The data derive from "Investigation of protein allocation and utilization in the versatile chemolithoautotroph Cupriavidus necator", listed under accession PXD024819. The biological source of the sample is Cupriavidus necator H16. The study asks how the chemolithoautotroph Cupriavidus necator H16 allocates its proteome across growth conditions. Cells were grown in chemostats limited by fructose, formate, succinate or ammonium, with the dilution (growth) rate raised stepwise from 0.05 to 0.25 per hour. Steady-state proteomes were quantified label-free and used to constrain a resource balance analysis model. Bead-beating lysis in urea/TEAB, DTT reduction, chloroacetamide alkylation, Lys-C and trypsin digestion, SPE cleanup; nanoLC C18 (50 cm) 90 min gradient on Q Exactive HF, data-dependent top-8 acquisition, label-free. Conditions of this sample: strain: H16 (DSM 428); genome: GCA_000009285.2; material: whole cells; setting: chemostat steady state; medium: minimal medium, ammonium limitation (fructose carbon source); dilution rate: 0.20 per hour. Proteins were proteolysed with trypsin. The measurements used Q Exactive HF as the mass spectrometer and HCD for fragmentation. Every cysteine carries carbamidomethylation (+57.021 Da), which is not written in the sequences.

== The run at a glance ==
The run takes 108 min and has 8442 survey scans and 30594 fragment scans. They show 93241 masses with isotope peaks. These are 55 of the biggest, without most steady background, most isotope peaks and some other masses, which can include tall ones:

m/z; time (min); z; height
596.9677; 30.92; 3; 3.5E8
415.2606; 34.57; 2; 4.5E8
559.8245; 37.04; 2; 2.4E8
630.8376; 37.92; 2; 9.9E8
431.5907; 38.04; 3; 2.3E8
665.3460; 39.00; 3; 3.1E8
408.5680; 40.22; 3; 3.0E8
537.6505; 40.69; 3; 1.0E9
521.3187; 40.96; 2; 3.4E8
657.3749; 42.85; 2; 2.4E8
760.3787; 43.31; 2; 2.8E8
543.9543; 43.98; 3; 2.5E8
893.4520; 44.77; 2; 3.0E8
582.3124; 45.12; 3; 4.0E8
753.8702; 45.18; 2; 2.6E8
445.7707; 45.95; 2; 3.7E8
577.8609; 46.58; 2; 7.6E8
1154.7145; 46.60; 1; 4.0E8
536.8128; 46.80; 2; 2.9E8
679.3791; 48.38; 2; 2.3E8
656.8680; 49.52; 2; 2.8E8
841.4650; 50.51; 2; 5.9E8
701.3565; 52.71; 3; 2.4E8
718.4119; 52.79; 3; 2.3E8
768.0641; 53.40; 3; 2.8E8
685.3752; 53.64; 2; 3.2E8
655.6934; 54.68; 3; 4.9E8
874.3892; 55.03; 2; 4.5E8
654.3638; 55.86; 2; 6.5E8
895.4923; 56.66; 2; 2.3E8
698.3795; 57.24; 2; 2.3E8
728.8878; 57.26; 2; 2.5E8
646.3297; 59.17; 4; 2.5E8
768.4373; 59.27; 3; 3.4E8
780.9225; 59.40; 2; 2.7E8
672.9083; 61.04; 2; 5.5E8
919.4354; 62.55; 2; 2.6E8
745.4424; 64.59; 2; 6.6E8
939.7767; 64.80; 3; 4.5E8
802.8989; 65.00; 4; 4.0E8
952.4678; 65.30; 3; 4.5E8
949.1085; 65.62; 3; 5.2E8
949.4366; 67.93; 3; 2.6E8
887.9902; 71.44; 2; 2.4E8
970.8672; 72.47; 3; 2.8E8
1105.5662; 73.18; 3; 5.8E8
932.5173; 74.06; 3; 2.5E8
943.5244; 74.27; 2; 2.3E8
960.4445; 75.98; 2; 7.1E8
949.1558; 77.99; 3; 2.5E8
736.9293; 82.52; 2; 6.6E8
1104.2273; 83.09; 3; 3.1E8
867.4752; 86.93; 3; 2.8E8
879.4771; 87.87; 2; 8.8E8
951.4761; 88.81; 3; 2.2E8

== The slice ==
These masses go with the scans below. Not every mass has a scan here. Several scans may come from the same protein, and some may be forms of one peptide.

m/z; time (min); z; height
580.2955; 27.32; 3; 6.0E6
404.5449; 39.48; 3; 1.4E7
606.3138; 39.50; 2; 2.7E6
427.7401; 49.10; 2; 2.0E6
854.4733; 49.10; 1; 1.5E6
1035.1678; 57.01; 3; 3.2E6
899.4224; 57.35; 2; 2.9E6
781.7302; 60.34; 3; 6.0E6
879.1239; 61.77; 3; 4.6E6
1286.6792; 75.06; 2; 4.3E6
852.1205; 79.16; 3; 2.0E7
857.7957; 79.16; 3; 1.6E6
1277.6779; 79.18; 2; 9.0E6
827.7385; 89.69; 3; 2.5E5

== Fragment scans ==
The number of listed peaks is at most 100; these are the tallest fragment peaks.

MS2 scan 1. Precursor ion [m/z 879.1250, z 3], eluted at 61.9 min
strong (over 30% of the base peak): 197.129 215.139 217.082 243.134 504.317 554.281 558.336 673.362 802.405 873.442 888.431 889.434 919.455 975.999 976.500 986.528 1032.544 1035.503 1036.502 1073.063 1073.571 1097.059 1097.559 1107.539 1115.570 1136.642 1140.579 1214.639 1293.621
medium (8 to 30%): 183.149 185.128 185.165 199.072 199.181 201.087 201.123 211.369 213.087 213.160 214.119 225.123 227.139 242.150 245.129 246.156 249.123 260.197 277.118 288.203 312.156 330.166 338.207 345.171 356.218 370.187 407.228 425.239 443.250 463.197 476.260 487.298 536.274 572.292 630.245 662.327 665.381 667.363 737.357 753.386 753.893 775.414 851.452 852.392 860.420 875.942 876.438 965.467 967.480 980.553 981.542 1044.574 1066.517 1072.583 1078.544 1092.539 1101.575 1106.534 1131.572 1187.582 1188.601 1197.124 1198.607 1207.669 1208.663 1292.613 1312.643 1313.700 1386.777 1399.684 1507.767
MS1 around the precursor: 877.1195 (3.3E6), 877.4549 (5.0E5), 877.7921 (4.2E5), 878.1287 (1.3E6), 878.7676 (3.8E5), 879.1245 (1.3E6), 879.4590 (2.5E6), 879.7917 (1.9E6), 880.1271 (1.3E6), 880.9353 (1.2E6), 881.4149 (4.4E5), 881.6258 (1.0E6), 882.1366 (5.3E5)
Explained peaks: y_2 +AR 246.156, y_4 +LQ 487.298, y_5 +A 558.336, y_16²⁺ 875.942, y_17²⁺ +S 919.455, y_18²⁺ +L 975.999, y_19²⁺ +I 1032.544, y_20²⁺ +E 1097.059, y_21²⁺ +S 1140.579, y_22²⁺ +L 1197.124, b_2 +EL 243.134, b_3 +L 356.218, b_4 +S 443.250, b_5 +E 572.292, b_12²⁺ 662.327, b_21²⁺ 1131.572, y_10-NH3 1097.559, y_18-NH3²⁺ 967.480, y_22-NH3²⁺ 1188.601, b_2-H2O 225.123, b_3-H2O 338.207, b_4-H2O 425.239, b_5-H2O 554.281, b_6-H2O 667.363, b_20-NH3²⁺ 1066.517, a_2 215.139, precursor-NH3³⁺ 873.442, int(LSE-H2O) 312.156, int(LSE) 330.166, y_16²⁺ 13C 876.438, y_18²⁺ 13C 976.500
Interpretation: ELLSEILSDEGHVVELAENALQAR
Match confidence: high, 99%
Other possibilities: nothing close
From: Response regulator (ntrX, Q0K5H1)

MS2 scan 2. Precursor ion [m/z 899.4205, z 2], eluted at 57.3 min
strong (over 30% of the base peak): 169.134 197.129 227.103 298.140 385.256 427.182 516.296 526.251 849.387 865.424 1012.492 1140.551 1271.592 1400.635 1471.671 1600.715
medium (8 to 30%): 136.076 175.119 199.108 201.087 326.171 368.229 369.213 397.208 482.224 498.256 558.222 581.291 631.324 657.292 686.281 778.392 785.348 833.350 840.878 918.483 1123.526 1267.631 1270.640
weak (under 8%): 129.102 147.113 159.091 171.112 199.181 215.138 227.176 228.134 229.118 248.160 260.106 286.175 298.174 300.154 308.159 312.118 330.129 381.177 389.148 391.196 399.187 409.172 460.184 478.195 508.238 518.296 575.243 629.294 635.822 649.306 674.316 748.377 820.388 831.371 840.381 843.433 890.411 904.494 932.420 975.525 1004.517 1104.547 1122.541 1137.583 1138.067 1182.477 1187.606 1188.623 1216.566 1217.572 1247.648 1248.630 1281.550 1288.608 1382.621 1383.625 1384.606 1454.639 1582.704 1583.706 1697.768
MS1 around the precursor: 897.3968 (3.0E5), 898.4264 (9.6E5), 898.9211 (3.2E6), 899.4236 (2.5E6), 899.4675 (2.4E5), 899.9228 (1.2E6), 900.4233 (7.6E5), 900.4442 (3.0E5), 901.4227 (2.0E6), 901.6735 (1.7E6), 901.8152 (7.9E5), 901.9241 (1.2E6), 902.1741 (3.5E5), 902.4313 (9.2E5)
Explained peaks: y_1 +R 175.119, y_3 +PL 385.256, y_4 +M 516.296, y_5 +D 631.324, y_6 +F 778.392, y_7 +S 865.424, y_8 +F 1012.492, y_9 +Q 1140.551, y_10 +M 1271.592, y_11 +E 1400.635, y_12 +A 1471.671, y_13 +E 1600.715, y_14 +P 1697.768, y_14²⁺ 849.387, b_2 +VP 197.129, b_3 +E 326.171, b_4 +A 397.208, b_5 +E 526.251, b_6 +M 657.292, b_7 +Q 785.348, b_8 +F 932.420, b_11 +SFD 1281.550, y_3-NH3 368.229, y_9-H2O 1122.541, y_9-NH3 1123.526, y_11-H2O 1382.621, y_12-NH3 1454.639, y_13-H2O 1582.704, y_14-H2O²⁺ 840.381, y_14-NH3²⁺ 840.878, b_3-H2O 308.159, b_5-H2O 508.238, a_2 169.134, a_3 298.174, a_4 369.213, a_5 498.256, a_6 629.294, precursor-NH3²⁺ 890.411, int(PE-CO) 199.108, int(EA) 201.087, int(PE) 227.103, int(MQ) 260.106, int(PEA) 298.140, int(EAE-H2O) 312.118, int(EAE) 330.129, int(EMQ) 389.148, int(PEAE) 427.182, int(AEMQ) 460.184, int(PEAEM) 558.222, int(PEAEMQ) 686.281, y_11-H2O 13C 1383.625, y_13-H2O 13C 1583.706
Interpretation: VPEAEMQFSFDMPLR with an M+1 precursor
Match confidence: high, 99%
Other possibilities: nothing close
From: Response regulator (ntrX, Q0K5H1)

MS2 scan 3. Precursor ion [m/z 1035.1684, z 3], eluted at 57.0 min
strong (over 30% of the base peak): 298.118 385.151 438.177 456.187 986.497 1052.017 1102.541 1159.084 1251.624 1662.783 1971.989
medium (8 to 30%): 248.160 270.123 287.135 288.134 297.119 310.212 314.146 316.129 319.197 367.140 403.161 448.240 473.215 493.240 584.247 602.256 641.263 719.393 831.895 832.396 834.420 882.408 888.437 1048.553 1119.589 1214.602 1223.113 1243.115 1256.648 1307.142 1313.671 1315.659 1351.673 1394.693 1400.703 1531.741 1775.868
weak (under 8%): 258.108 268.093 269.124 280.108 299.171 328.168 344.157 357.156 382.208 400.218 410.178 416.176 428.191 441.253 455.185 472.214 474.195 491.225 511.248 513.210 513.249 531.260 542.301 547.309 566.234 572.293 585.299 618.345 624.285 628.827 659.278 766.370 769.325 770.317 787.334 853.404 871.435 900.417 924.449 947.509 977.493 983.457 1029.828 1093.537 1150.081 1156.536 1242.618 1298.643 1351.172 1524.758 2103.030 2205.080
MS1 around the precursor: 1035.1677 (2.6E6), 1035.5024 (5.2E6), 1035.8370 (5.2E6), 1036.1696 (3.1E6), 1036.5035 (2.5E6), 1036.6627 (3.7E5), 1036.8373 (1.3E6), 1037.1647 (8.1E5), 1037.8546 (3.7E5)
Explained peaks: y_2 +TK 248.160, y_3 +A 319.197, y_4 +E 448.240, y_5 +V 547.309, y_6 +A 618.345, y_7 +T 719.393, y_8 +D 834.420, y_9 +I 947.509, y_10 +T 1048.553, y_11 +A 1119.589, y_12 +H 1256.648, y_12²⁺ 628.827, y_13 +G 1313.671, y_14 +S 1400.703, y_15 +M 1531.741, y_15²⁺ 766.370, y_16 +M 1662.783, y_16²⁺ 831.895, y_17 +I 1775.868, y_17²⁺ 888.437, y_19 +PV 1971.989, y_19²⁺ 986.497, y_20 +M 2103.030, y_20²⁺ 1052.017, y_21²⁺ +T 1102.541, y_22²⁺ +L 1159.084, y_23²⁺ +Q 1223.113, y_24²⁺ +G 1251.624, y_25²⁺ +Q 1315.659, y_26²⁺ +A 1351.172, y_27²⁺ +S 1394.693, b_2 +EW 316.129, b_3 +S 403.161, b_4 +A 474.195, b_5 +Q 602.256, b_6 +G 659.278, b_7 +Q 787.334, b_8 +L 900.417, y_19-H2O²⁺ 977.493, y_21-H2O²⁺ 1093.537, y_22-H2O²⁺ 1150.081, y_23-NH3²⁺ 1214.602, y_24-H2O²⁺ 1242.618, y_24-NH3²⁺ 1243.115, y_25-NH3²⁺ 1307.142, b_2-H2O 298.118, b_3-H2O 385.151, b_4-H2O 456.187, b_5-H2O 584.247, b_6-H2O 641.263, b_7-H2O 769.325, b_7-NH3 770.317, b_8-H2O 882.408, b_9-H2O 983.457, a_2 288.134, int(SAQ-H2O) 269.124, int(SAQ) 287.135, int(GQL) 299.171, int(PVI) 310.212, int(QGQ) 314.146, int(MPV) 328.168, int(SAQG) 344.157, int(GQLT) 400.218, int(MPVI) 441.253, int(WSAQ) 473.215, int(PVIMM) 572.293, y_16²⁺ 13C 832.396, y_26²⁺ 13C 1351.673
Interpretation: EWSAQGQLTMPVIMMSGHATIDTAVEATK
Match confidence: high, 99%
Other possibilities: nothing close
From: Response regulator (ntrX, Q0K5H1)

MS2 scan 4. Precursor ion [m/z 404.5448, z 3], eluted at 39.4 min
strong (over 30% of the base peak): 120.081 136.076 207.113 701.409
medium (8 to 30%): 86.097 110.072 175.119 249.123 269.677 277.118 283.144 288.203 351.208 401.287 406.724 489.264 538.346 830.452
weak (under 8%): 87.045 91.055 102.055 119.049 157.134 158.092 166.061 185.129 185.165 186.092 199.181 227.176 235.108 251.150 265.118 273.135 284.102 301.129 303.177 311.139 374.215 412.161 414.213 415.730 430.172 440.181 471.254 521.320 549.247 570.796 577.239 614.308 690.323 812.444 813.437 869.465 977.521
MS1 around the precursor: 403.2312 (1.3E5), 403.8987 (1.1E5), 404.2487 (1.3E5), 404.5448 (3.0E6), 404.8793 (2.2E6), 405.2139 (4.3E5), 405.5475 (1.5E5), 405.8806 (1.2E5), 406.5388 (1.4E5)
Explained peaks: y_1 +R 175.119, y_2 +L 288.203, y_3 +L 401.287, y_4 +H 538.346, y_4²⁺ 269.677, y_5 +Y 701.409, y_5²⁺ 351.208, y_6 +E 830.452, y_6²⁺ 415.730, y_7 +F 977.521, y_7²⁺ 489.264, y_8²⁺ +Y 570.796, b_2 +AY 235.108, y_1-NH3 158.092, y_4-NH3 521.320, y_6-H2O 812.444, y_6-H2O²⁺ 406.724, a_2 207.113, int(LL-CO) 199.181, int(LL) 227.176, int(FE-CO) 249.123, int(HL) 251.150, int(YH-CO) 273.135, int(FE) 277.118, int(YF-CO) 283.144, int(YH) 301.129, int(YF) 311.139, int(EYH-H2O) 412.161, int(YHL) 414.213, int(EYH) 430.172, int(YFE) 440.181, int(FEYH) 577.239, imm. L/I 86.097, imm. E 102.055, imm. H 110.072, imm. F 120.081, imm. Y 136.076
Interpretation: AYFEYHLLR
Match confidence: high, 99%
Other possibilities: nothing close
From: Response regulator (ntrX, Q0K5H1)

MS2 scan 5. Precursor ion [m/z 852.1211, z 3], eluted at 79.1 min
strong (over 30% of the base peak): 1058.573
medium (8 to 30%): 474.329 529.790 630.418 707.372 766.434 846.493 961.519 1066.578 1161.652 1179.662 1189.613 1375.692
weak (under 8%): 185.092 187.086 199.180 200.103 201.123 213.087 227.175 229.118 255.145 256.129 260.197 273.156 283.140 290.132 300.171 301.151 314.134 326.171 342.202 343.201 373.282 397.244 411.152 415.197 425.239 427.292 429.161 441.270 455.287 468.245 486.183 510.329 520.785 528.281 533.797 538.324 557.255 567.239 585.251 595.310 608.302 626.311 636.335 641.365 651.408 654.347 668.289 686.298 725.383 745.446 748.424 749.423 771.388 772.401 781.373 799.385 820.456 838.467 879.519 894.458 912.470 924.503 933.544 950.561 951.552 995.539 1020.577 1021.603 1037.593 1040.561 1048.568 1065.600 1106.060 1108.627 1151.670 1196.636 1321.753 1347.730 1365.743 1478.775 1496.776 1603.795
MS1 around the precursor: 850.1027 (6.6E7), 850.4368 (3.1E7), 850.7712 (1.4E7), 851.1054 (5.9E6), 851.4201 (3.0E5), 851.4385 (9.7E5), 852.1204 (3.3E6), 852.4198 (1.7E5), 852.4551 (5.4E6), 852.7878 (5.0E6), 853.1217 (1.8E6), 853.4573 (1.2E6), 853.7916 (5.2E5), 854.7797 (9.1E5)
Explained peaks: y_2 +LK 260.197, y_3 +L 373.282, y_4 +T 474.329, y_6 +GV 630.418, y_7 +D 745.446, y_8 +T 846.493, y_9 +D 961.519, y_10 +P 1058.573, y_10²⁺ 529.790, y_11 +M 1189.613, y_11²⁺ 595.310, y_12 +W 1375.692, y_14 +DI 1603.795, b_3 +AAG 200.103, b_4 +T 301.151, b_7 +PDL 626.311, b_8 +V 725.383, b_9 +L 838.467, b_10 +L 951.552, b_11 +D 1066.578, b_12 +I 1179.662, b_13 +W 1365.743, b_14 +M 1496.776, y_10-H2O 1040.561, y_10-H2O²⁺ 520.785, b_4-H2O 283.140, b_7-H2O 608.302, b_8-H2O 707.372, b_9-H2O 820.456, b_10-H2O 933.544, b_11-H2O 1048.568, b_12-H2O 1161.652, b_13-H2O 1347.730, b_14-H2O 1478.775, a_4 273.156, a_12 1151.670, int(PD-CO) 185.092, int(LL-CO) 199.180, int(VT) 201.123, int(PD) 213.087, int(LL) 227.175, int(DL) 229.118, int(GTP) 256.129, int(IW) 300.171, int(TPD) 314.134, int(PDL) 326.171, int(LLD) 342.202, int(DIW) 415.197, int(PDLV) 425.239, int(VTLL) 427.292, int(PDTD) 429.161, int(DLVL) 441.270, int(LLDI) 455.287, int(PDTDG) 486.183, int(LDIW) 528.281, int(PDLVL) 538.324, int(PDTDGV) 585.251, int(PDLVLL) 651.408
Interpretation: AAGTPDLVLLDIWMPDTDGVTLLK
Match confidence: high, 99%
Other possibilities: nothing close
From: Response regulator (ntrX, Q0K5H1)

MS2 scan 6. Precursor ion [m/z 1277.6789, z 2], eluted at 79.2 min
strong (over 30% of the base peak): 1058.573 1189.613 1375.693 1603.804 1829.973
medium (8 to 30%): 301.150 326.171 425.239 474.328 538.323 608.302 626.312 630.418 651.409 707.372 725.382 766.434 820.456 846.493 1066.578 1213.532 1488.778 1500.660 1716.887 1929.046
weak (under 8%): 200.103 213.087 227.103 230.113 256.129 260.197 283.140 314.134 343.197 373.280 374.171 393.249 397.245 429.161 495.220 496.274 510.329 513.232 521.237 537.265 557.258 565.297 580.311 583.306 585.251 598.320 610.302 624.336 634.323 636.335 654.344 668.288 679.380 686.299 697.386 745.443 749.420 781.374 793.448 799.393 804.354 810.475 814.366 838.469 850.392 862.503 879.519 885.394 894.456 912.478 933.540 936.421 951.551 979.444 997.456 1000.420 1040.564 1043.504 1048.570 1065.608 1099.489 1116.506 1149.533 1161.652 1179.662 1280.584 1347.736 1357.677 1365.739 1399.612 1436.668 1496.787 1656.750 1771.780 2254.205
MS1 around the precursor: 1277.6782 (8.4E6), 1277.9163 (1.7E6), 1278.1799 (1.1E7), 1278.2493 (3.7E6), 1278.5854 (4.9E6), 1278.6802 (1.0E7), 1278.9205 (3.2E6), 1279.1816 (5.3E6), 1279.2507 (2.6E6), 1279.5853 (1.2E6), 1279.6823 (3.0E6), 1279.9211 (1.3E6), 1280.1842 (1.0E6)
The same neutral mass as scan 5, in a different charge state and at about the same time. The peaks in common include scan 5's y_4, y_6, y_7, y_8, y_10, y_11, y_12 and y_14.
Explained peaks: y_2 +LK 260.197, y_3 +L 373.280, y_4 +T 474.328, y_6 +GV 630.418, y_7 +D 745.443, y_8 +T 846.493, y_10 +PD 1058.573, y_11 +M 1189.613, y_12 +W 1375.693, y_13 +I 1488.778, y_14 +D 1603.804, y_15 +L 1716.887, y_16 +L 1829.973, y_17 +V 1929.046, y_20 +PDL 2254.205, b_3 +AAG 200.103, b_4 +T 301.150, b_6 +PD 513.232, b_7 +L 626.312, b_8 +V 725.382, b_9 +L 838.469, b_10 +L 951.551, b_11 +D 1066.578, b_12 +I 1179.662, b_13 +W 1365.739, b_14 +M 1496.787, y_10-H2O 1040.564, y_12-H2O 1357.677, b_4-H2O 283.140, b_6-H2O 495.220, b_7-H2O 608.302, b_8-H2O 707.372, b_9-H2O 820.456, b_10-H2O 933.540, b_11-H2O 1048.570, b_12-H2O 1161.652, b_13-H2O 1347.736, a_7 598.320, a_8 697.386, a_9 810.475, int(PD) 213.087, int(AGT) 230.113, int(GTP) 256.129, int(TPD) 314.134, int(PDL) 326.171, int(PDLV) 425.239, int(PDTD) 429.161, int(PDLVL) 538.323, int(PDTDGV) 585.251, int(PDLVLL) 651.409
Interpretation: AAGTPDLVLLDIWMPDTDGVTLLK
Match confidence: high, 99%
Other possibilities: nothing close
From: Response regulator (ntrX, Q0K5H1)

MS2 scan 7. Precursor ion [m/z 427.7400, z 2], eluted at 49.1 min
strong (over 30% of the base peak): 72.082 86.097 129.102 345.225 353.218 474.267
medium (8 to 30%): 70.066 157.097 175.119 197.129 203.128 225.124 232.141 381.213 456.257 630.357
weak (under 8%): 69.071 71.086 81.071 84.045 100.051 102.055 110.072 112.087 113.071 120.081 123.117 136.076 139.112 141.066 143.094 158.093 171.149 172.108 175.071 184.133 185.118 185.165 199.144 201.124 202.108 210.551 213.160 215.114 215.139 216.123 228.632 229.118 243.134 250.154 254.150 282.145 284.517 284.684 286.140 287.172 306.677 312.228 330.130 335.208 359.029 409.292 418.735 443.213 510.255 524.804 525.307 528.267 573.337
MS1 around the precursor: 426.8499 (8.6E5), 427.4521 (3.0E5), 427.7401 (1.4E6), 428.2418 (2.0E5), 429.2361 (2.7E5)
Explained peaks: y_1 +R 175.119, y_2 +G 232.141, y_3 +L 345.225, y_4 +E 474.267, y_5 +V 573.337, y_5²⁺ 287.172, y_6 +G 630.357, b_2 +[Gln->pyro-Glu]-QL 225.124, b_3 +G 282.145, b_4 +V 381.213, b_5 +E 510.255, y_1-NH3 158.093, y_2-NH3 215.114, y_4-H2O 456.257, y_4-H2O²⁺ 228.632, y_6-H2O²⁺ 306.677, a_1 84.045, a_2 197.129, a_3 254.150, a_4 353.218, precursor-H2O²⁺ 418.735, int(GV-CO) 129.102, int(GV) 157.097, int(VE-CO) 201.124, int(EL-CO) 215.139, int(VE) 229.118, int(EL) 243.134, int(GVE) 286.140, imm. V 72.082, imm. L/I 86.097, imm. E 102.055, imm. R-NH3 112.087
Interpretation: [Gln->pyro-Glu]-QLGVELGR
Match confidence: high, 99%
Other possibilities: nothing close
From: Response regulator (ntrX, Q0K5H1)

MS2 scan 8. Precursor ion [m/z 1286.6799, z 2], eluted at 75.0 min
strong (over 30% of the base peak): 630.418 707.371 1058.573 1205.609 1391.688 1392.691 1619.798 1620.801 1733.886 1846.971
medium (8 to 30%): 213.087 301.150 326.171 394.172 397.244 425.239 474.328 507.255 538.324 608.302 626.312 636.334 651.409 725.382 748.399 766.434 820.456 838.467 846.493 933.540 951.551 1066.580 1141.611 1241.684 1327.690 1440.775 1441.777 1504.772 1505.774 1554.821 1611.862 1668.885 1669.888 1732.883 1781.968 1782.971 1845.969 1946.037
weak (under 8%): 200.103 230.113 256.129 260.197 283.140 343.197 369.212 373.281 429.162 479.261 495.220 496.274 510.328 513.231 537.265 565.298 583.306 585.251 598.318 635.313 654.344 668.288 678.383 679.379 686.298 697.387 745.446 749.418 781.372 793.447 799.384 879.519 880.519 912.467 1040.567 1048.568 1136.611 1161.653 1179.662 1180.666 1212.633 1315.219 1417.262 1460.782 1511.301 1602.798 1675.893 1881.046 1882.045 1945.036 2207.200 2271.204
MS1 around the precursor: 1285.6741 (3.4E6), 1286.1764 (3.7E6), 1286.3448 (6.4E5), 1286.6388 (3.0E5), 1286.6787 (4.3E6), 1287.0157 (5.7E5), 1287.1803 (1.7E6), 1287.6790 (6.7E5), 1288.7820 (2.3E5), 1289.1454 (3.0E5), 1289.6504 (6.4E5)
Explained peaks: y_2 +LK 260.197, y_3 +L 373.281, y_4 +T 474.328, y_6 +GV 630.418, y_7 +D 745.446, y_8 +T 846.493, y_10 +PD 1058.573, y_11 +M[Oxidation] 1205.609, y_12 +W 1391.688, y_13 +I 1504.772, y_14 +D 1619.798, y_15 +L 1732.883, y_16 +L 1845.969, y_17 +V 1945.036, b_3 +AAG 200.103, b_4 +T 301.150, b_6 +PD 513.231, b_7 +L 626.312, b_8 +V 725.382, b_9 +L 838.467, b_10 +L 951.551, b_11 +D 1066.580, b_12 +I 1179.662, y_10-H2O 1040.567, y_11-CH4SO 1141.611, y_12-CH4SO 1327.690, y_13-CH4SO 1440.775, y_15-CH4SO 1668.885, y_16-CH4SO 1781.968, y_17-CH4SO 1881.046, b_4-H2O 283.140, b_6-H2O 495.220, b_7-H2O 608.302, b_8-H2O 707.371, b_9-H2O 820.456, b_10-H2O 933.540, b_11-H2O 1048.568, b_12-H2O 1161.653, a_7 598.318, a_8 697.387, int(PD) 213.087, int(AGT) 230.113, int(GTP) 256.129, int(PDL) 326.171, int(PDLV) 425.239, int(PDTD) 429.162, int(PDLVL) 538.324, int(PDTDGV) 585.251, int(PDLVLL) 651.409, b_12 13C 1180.666, y_12 13C 1392.691, y_13-CH4SO 13C 1441.777, y_13 13C 1505.774, y_14 13C 1620.801, y_15-CH4SO 13C 1669.888, y_15 13C 1733.886, y_16-CH4SO 13C 1782.971, y_16 13C 1846.971, y_17-CH4SO 13C 1882.045, y_17 13C 1946.037
Interpretation: AAGTPDLVLLDIWM[Oxidation]PDTDGVTLLK with an M+2 precursor
Match confidence: high, 99%
Other possibilities: nothing close
From: Response regulator (ntrX, Q0K5H1)

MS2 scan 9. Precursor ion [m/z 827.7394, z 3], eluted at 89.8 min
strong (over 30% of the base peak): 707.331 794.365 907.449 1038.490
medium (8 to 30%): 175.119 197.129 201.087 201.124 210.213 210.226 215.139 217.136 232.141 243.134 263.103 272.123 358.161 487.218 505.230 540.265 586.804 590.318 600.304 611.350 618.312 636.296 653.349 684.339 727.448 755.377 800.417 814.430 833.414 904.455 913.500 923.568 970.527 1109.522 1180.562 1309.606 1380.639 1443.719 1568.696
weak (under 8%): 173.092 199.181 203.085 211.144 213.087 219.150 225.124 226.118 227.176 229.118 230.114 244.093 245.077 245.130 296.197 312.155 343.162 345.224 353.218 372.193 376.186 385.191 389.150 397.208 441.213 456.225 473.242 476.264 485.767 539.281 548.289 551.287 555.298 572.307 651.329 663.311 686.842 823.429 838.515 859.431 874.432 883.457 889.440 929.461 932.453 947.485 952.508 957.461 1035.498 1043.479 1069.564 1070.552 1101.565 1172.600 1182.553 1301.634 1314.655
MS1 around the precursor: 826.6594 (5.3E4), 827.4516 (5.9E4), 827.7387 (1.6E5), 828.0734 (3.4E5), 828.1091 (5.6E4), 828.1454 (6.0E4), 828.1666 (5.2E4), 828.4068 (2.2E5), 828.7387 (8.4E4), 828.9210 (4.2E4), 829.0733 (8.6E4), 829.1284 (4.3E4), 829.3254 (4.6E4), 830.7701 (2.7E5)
Explained peaks: y_1 +R 175.119, y_2 +G 232.141, y_3 +L 345.224, y_4 +M 476.264, y_5 +C 636.296, y_6 +A 707.331, y_7 +S 794.365, y_8 +L 907.449, y_9 +M 1038.490, y_10 +A 1109.522, y_11 +A 1180.562, y_12 +E 1309.606, y_13 +A 1380.639, y_15 +GM 1568.696, y_18²⁺ +PVV 932.453, b_2 +EL 243.134, b_4 +FD 505.230, b_5 +L 618.312, b_7 +PV 814.430, b_8 +V 913.500, b_9 +G 970.527, b_10 +M 1101.565, b_11 +A 1172.600, b_12 +E 1301.634, b_14 +AA 1443.719, y_8-H2O 889.440, b_2-H2O 225.124, b_3-H2O 372.193, b_4-H2O 487.218, b_5-H2O 600.304, b_9-H2O 952.508, a_2 215.139, a_5 590.318, int(AE-CO) 173.092, int(PV) 197.129, int(AE) 201.087, int(LS) 201.124, int(MA) 203.085, int(LP) 211.144, int(ML-CO) 217.136, int(DL) 229.118, int(ML) 245.130, int(FD) 263.103, int(AEA) 272.123, int(PVV) 296.197, int(AEAA) 343.162, int(PVVG) 353.218, int(LFD) 376.186, int(GMAE) 389.150, int(FDLP) 473.242, int(PVVGMA) 555.298
Interpretation: ELFDLPVVGMAEAAMLSACMLGR
Match confidence: high, 99%
Other possibilities: nothing close
From: Hydantoin racemase (H16_A3073, Q0K773)

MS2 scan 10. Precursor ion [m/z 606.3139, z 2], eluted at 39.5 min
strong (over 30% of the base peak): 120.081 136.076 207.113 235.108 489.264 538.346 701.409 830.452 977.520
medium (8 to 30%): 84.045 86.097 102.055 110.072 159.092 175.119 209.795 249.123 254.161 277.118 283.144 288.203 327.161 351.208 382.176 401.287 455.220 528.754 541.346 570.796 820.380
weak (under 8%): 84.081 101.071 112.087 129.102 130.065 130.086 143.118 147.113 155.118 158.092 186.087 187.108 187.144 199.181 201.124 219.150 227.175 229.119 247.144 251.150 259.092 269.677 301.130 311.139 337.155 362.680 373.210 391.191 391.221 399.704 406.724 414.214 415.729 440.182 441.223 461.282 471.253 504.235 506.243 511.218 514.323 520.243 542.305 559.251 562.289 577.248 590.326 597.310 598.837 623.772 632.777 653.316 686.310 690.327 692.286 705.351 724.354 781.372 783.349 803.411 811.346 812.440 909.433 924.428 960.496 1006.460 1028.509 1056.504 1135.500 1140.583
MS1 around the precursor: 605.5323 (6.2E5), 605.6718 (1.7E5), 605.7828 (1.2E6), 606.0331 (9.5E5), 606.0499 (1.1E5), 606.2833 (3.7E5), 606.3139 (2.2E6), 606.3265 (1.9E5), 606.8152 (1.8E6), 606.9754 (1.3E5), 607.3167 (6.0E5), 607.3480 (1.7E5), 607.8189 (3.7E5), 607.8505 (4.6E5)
Same neutral mass as scan 4, at another charge and at about the same time. Recurring here: scan 4's y_4²⁺, y_5, y_5²⁺, y_6, y_6²⁺, y_7, y_7²⁺ and y_8²⁺.
Explained peaks: y_1 +R 175.119, y_2 +L 288.203, y_3 +L 401.287, y_4 +H 538.346, y_4²⁺ 269.677, y_5 +Y 701.409, y_5²⁺ 351.208, y_6 +E 830.452, y_6²⁺ 415.729, y_7 +F 977.520, y_7²⁺ 489.264, y_8 +Y 1140.583, y_8²⁺ 570.796, b_2 +AY 235.108, b_3 +F 382.176, b_4 +E 511.218, b_6 +YH 811.346, b_7 +L 924.428, y_1-NH3 158.092, y_6-H2O 812.440, y_6-H2O²⁺ 406.724, y_7-NH3 960.496, a_2 207.113, a_6 783.349, precursor-H2O²⁺ 597.310, int(LL-CO) 199.181, int(LL) 227.175, int(FE-CO) 249.123, int(HL) 251.150, int(FE) 277.118, int(YF-CO) 283.144, int(YH) 301.130, int(YF) 311.139, int(YHL) 414.214, int(YFE) 440.182, imm. E-H2O 84.045, imm. L/I 86.097, imm. E 102.055, imm. H 110.072, imm. R-NH3 112.087, imm. F 120.081, imm. Y 136.076
Interpretation: AYFEYHLLR
Match confidence: high, 99%
Other possibilities: nothing close
From: Response regulator (ntrX, Q0K5H1)
Likely interfering peptide: RPHFDAGQFVEEWDDESARK, 4+, precursor 605.53. Ions: y_1 147.113, b_2 254.161, b_3 391.221, y_4 461.282, y_5 590.326, b_5 653.316, y_6 705.351, b_6 724.354, b_7 781.372, y_7 820.380, b_8 909.433, y_8 1006.460, b_9 1056.504, y_9 1135.500

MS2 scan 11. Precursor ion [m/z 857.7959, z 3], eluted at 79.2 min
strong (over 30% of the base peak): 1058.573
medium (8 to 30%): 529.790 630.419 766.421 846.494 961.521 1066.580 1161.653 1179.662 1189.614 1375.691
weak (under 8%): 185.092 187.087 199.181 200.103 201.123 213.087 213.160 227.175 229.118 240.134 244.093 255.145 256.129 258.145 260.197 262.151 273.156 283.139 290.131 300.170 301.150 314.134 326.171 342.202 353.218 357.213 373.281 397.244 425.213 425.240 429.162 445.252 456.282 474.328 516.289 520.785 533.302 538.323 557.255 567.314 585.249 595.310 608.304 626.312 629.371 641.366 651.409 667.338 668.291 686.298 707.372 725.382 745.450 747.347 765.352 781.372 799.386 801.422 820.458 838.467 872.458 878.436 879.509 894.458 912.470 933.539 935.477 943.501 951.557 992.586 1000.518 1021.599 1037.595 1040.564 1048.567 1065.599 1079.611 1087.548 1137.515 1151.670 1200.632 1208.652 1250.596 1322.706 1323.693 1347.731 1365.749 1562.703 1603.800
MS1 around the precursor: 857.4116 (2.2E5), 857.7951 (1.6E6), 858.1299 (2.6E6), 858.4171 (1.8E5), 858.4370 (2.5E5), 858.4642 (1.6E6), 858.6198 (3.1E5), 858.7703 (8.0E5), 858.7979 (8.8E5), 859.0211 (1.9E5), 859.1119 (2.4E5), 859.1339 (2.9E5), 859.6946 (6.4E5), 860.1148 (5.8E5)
Explained peaks: y_2 +LK 260.197, y_3 +L 373.281, y_4 +T 474.328, y_6 +GV 630.419, y_7 +D 745.450, y_8 +T 846.494, y_9 +D 961.521, y_10 +P 1058.573, y_10²⁺ 529.790, b_3 +AAG 200.103, b_4 +T 301.150, b_7 +PDL 626.312, b_8 +V 725.382, b_9 +L 838.467, b_10 +L 951.557, b_11 +D 1066.580, b_12 +I 1179.662, b_13 +W 1365.749, y_9-H2O 943.501, y_10-H2O 1040.564, y_10-H2O²⁺ 520.785, b_4-H2O 283.139, b_7-H2O 608.304, b_8-H2O 707.372, b_9-H2O 820.458, b_10-H2O 933.539, b_11-H2O 1048.567, b_12-H2O 1161.653, b_13-H2O 1347.731, a_4 273.156, a_12 1151.670, int(PD-CO) 185.092, int(LL-CO) 199.181, int(VT) 201.123, int(PD) 213.087, int(LV) 213.160, int(LL) 227.175, int(DL) 229.118, int(GVT-H2O) 240.134, int(GTP) 256.129, int(GVT) 258.145, int(IW) 300.170, int(TPD) 314.134, int(PDL) 326.171, int(LLD) 342.202, int(PDLV) 425.240, int(PDTD) 429.162, int(PDLVL) 538.323, int(PDTDGV) 585.249, int(PDLVLL) 651.409
Interpretation: AAGTPDLVLLDIWM[Oxidation]PDTDGVTLLK with an M+1 precursor
Match confidence: low, 50%
Other possibilities: AAGTPDLVLLDIW[Oxidation]MPDTDGVTLLK with an M+1 precursor (low, 40%)
From: Response regulator (ntrX, Q0K5H1)

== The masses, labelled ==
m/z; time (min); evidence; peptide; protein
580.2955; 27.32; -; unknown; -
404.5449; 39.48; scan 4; AYFEYHLLR; ntrX
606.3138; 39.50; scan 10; AYFEYHLLR; ntrX
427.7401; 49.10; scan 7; [Gln->pyro-Glu]-QLGVELGR; ntrX
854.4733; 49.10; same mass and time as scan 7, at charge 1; [Gln->pyro-Glu]-QLGVELGR; ntrX
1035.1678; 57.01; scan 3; EWSAQGQLTMPVIMMSGHATIDTAVEATK; ntrX
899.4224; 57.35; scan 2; VPEAEMQFSFDMPLR with an M+1 precursor; ntrX
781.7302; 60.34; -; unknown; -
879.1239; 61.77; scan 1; ELLSEILSDEGHVVELAENALQAR; ntrX
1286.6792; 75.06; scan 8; AAGTPDLVLLDIWM[Oxidation]PDTDGVTLLK with an M+2 precursor; ntrX
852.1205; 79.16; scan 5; AAGTPDLVLLDIWMPDTDGVTLLK; ntrX
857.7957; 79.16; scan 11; AAGTPDLVLLDIWM[Oxidation]PDTDGVTLLK with an M+1 precursor (site uncertain); ntrX
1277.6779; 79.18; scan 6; AAGTPDLVLLDIWMPDTDGVTLLK; ntrX
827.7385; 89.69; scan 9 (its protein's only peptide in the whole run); ELFDLPVVGMAEAAMLSACMLGR; Hydantoin racemase (Q0K773) (rests on one peptide)

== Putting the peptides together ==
- Scans 1, 2, 3, 4, 5, 6, 7, 8, 10 and 11: 6 peptides of Response regulator (ntrX, Q0K5H1). These scans cover residues 15-38, 42-94, 165-179, 188-196 and 221-228 of its 236 residues.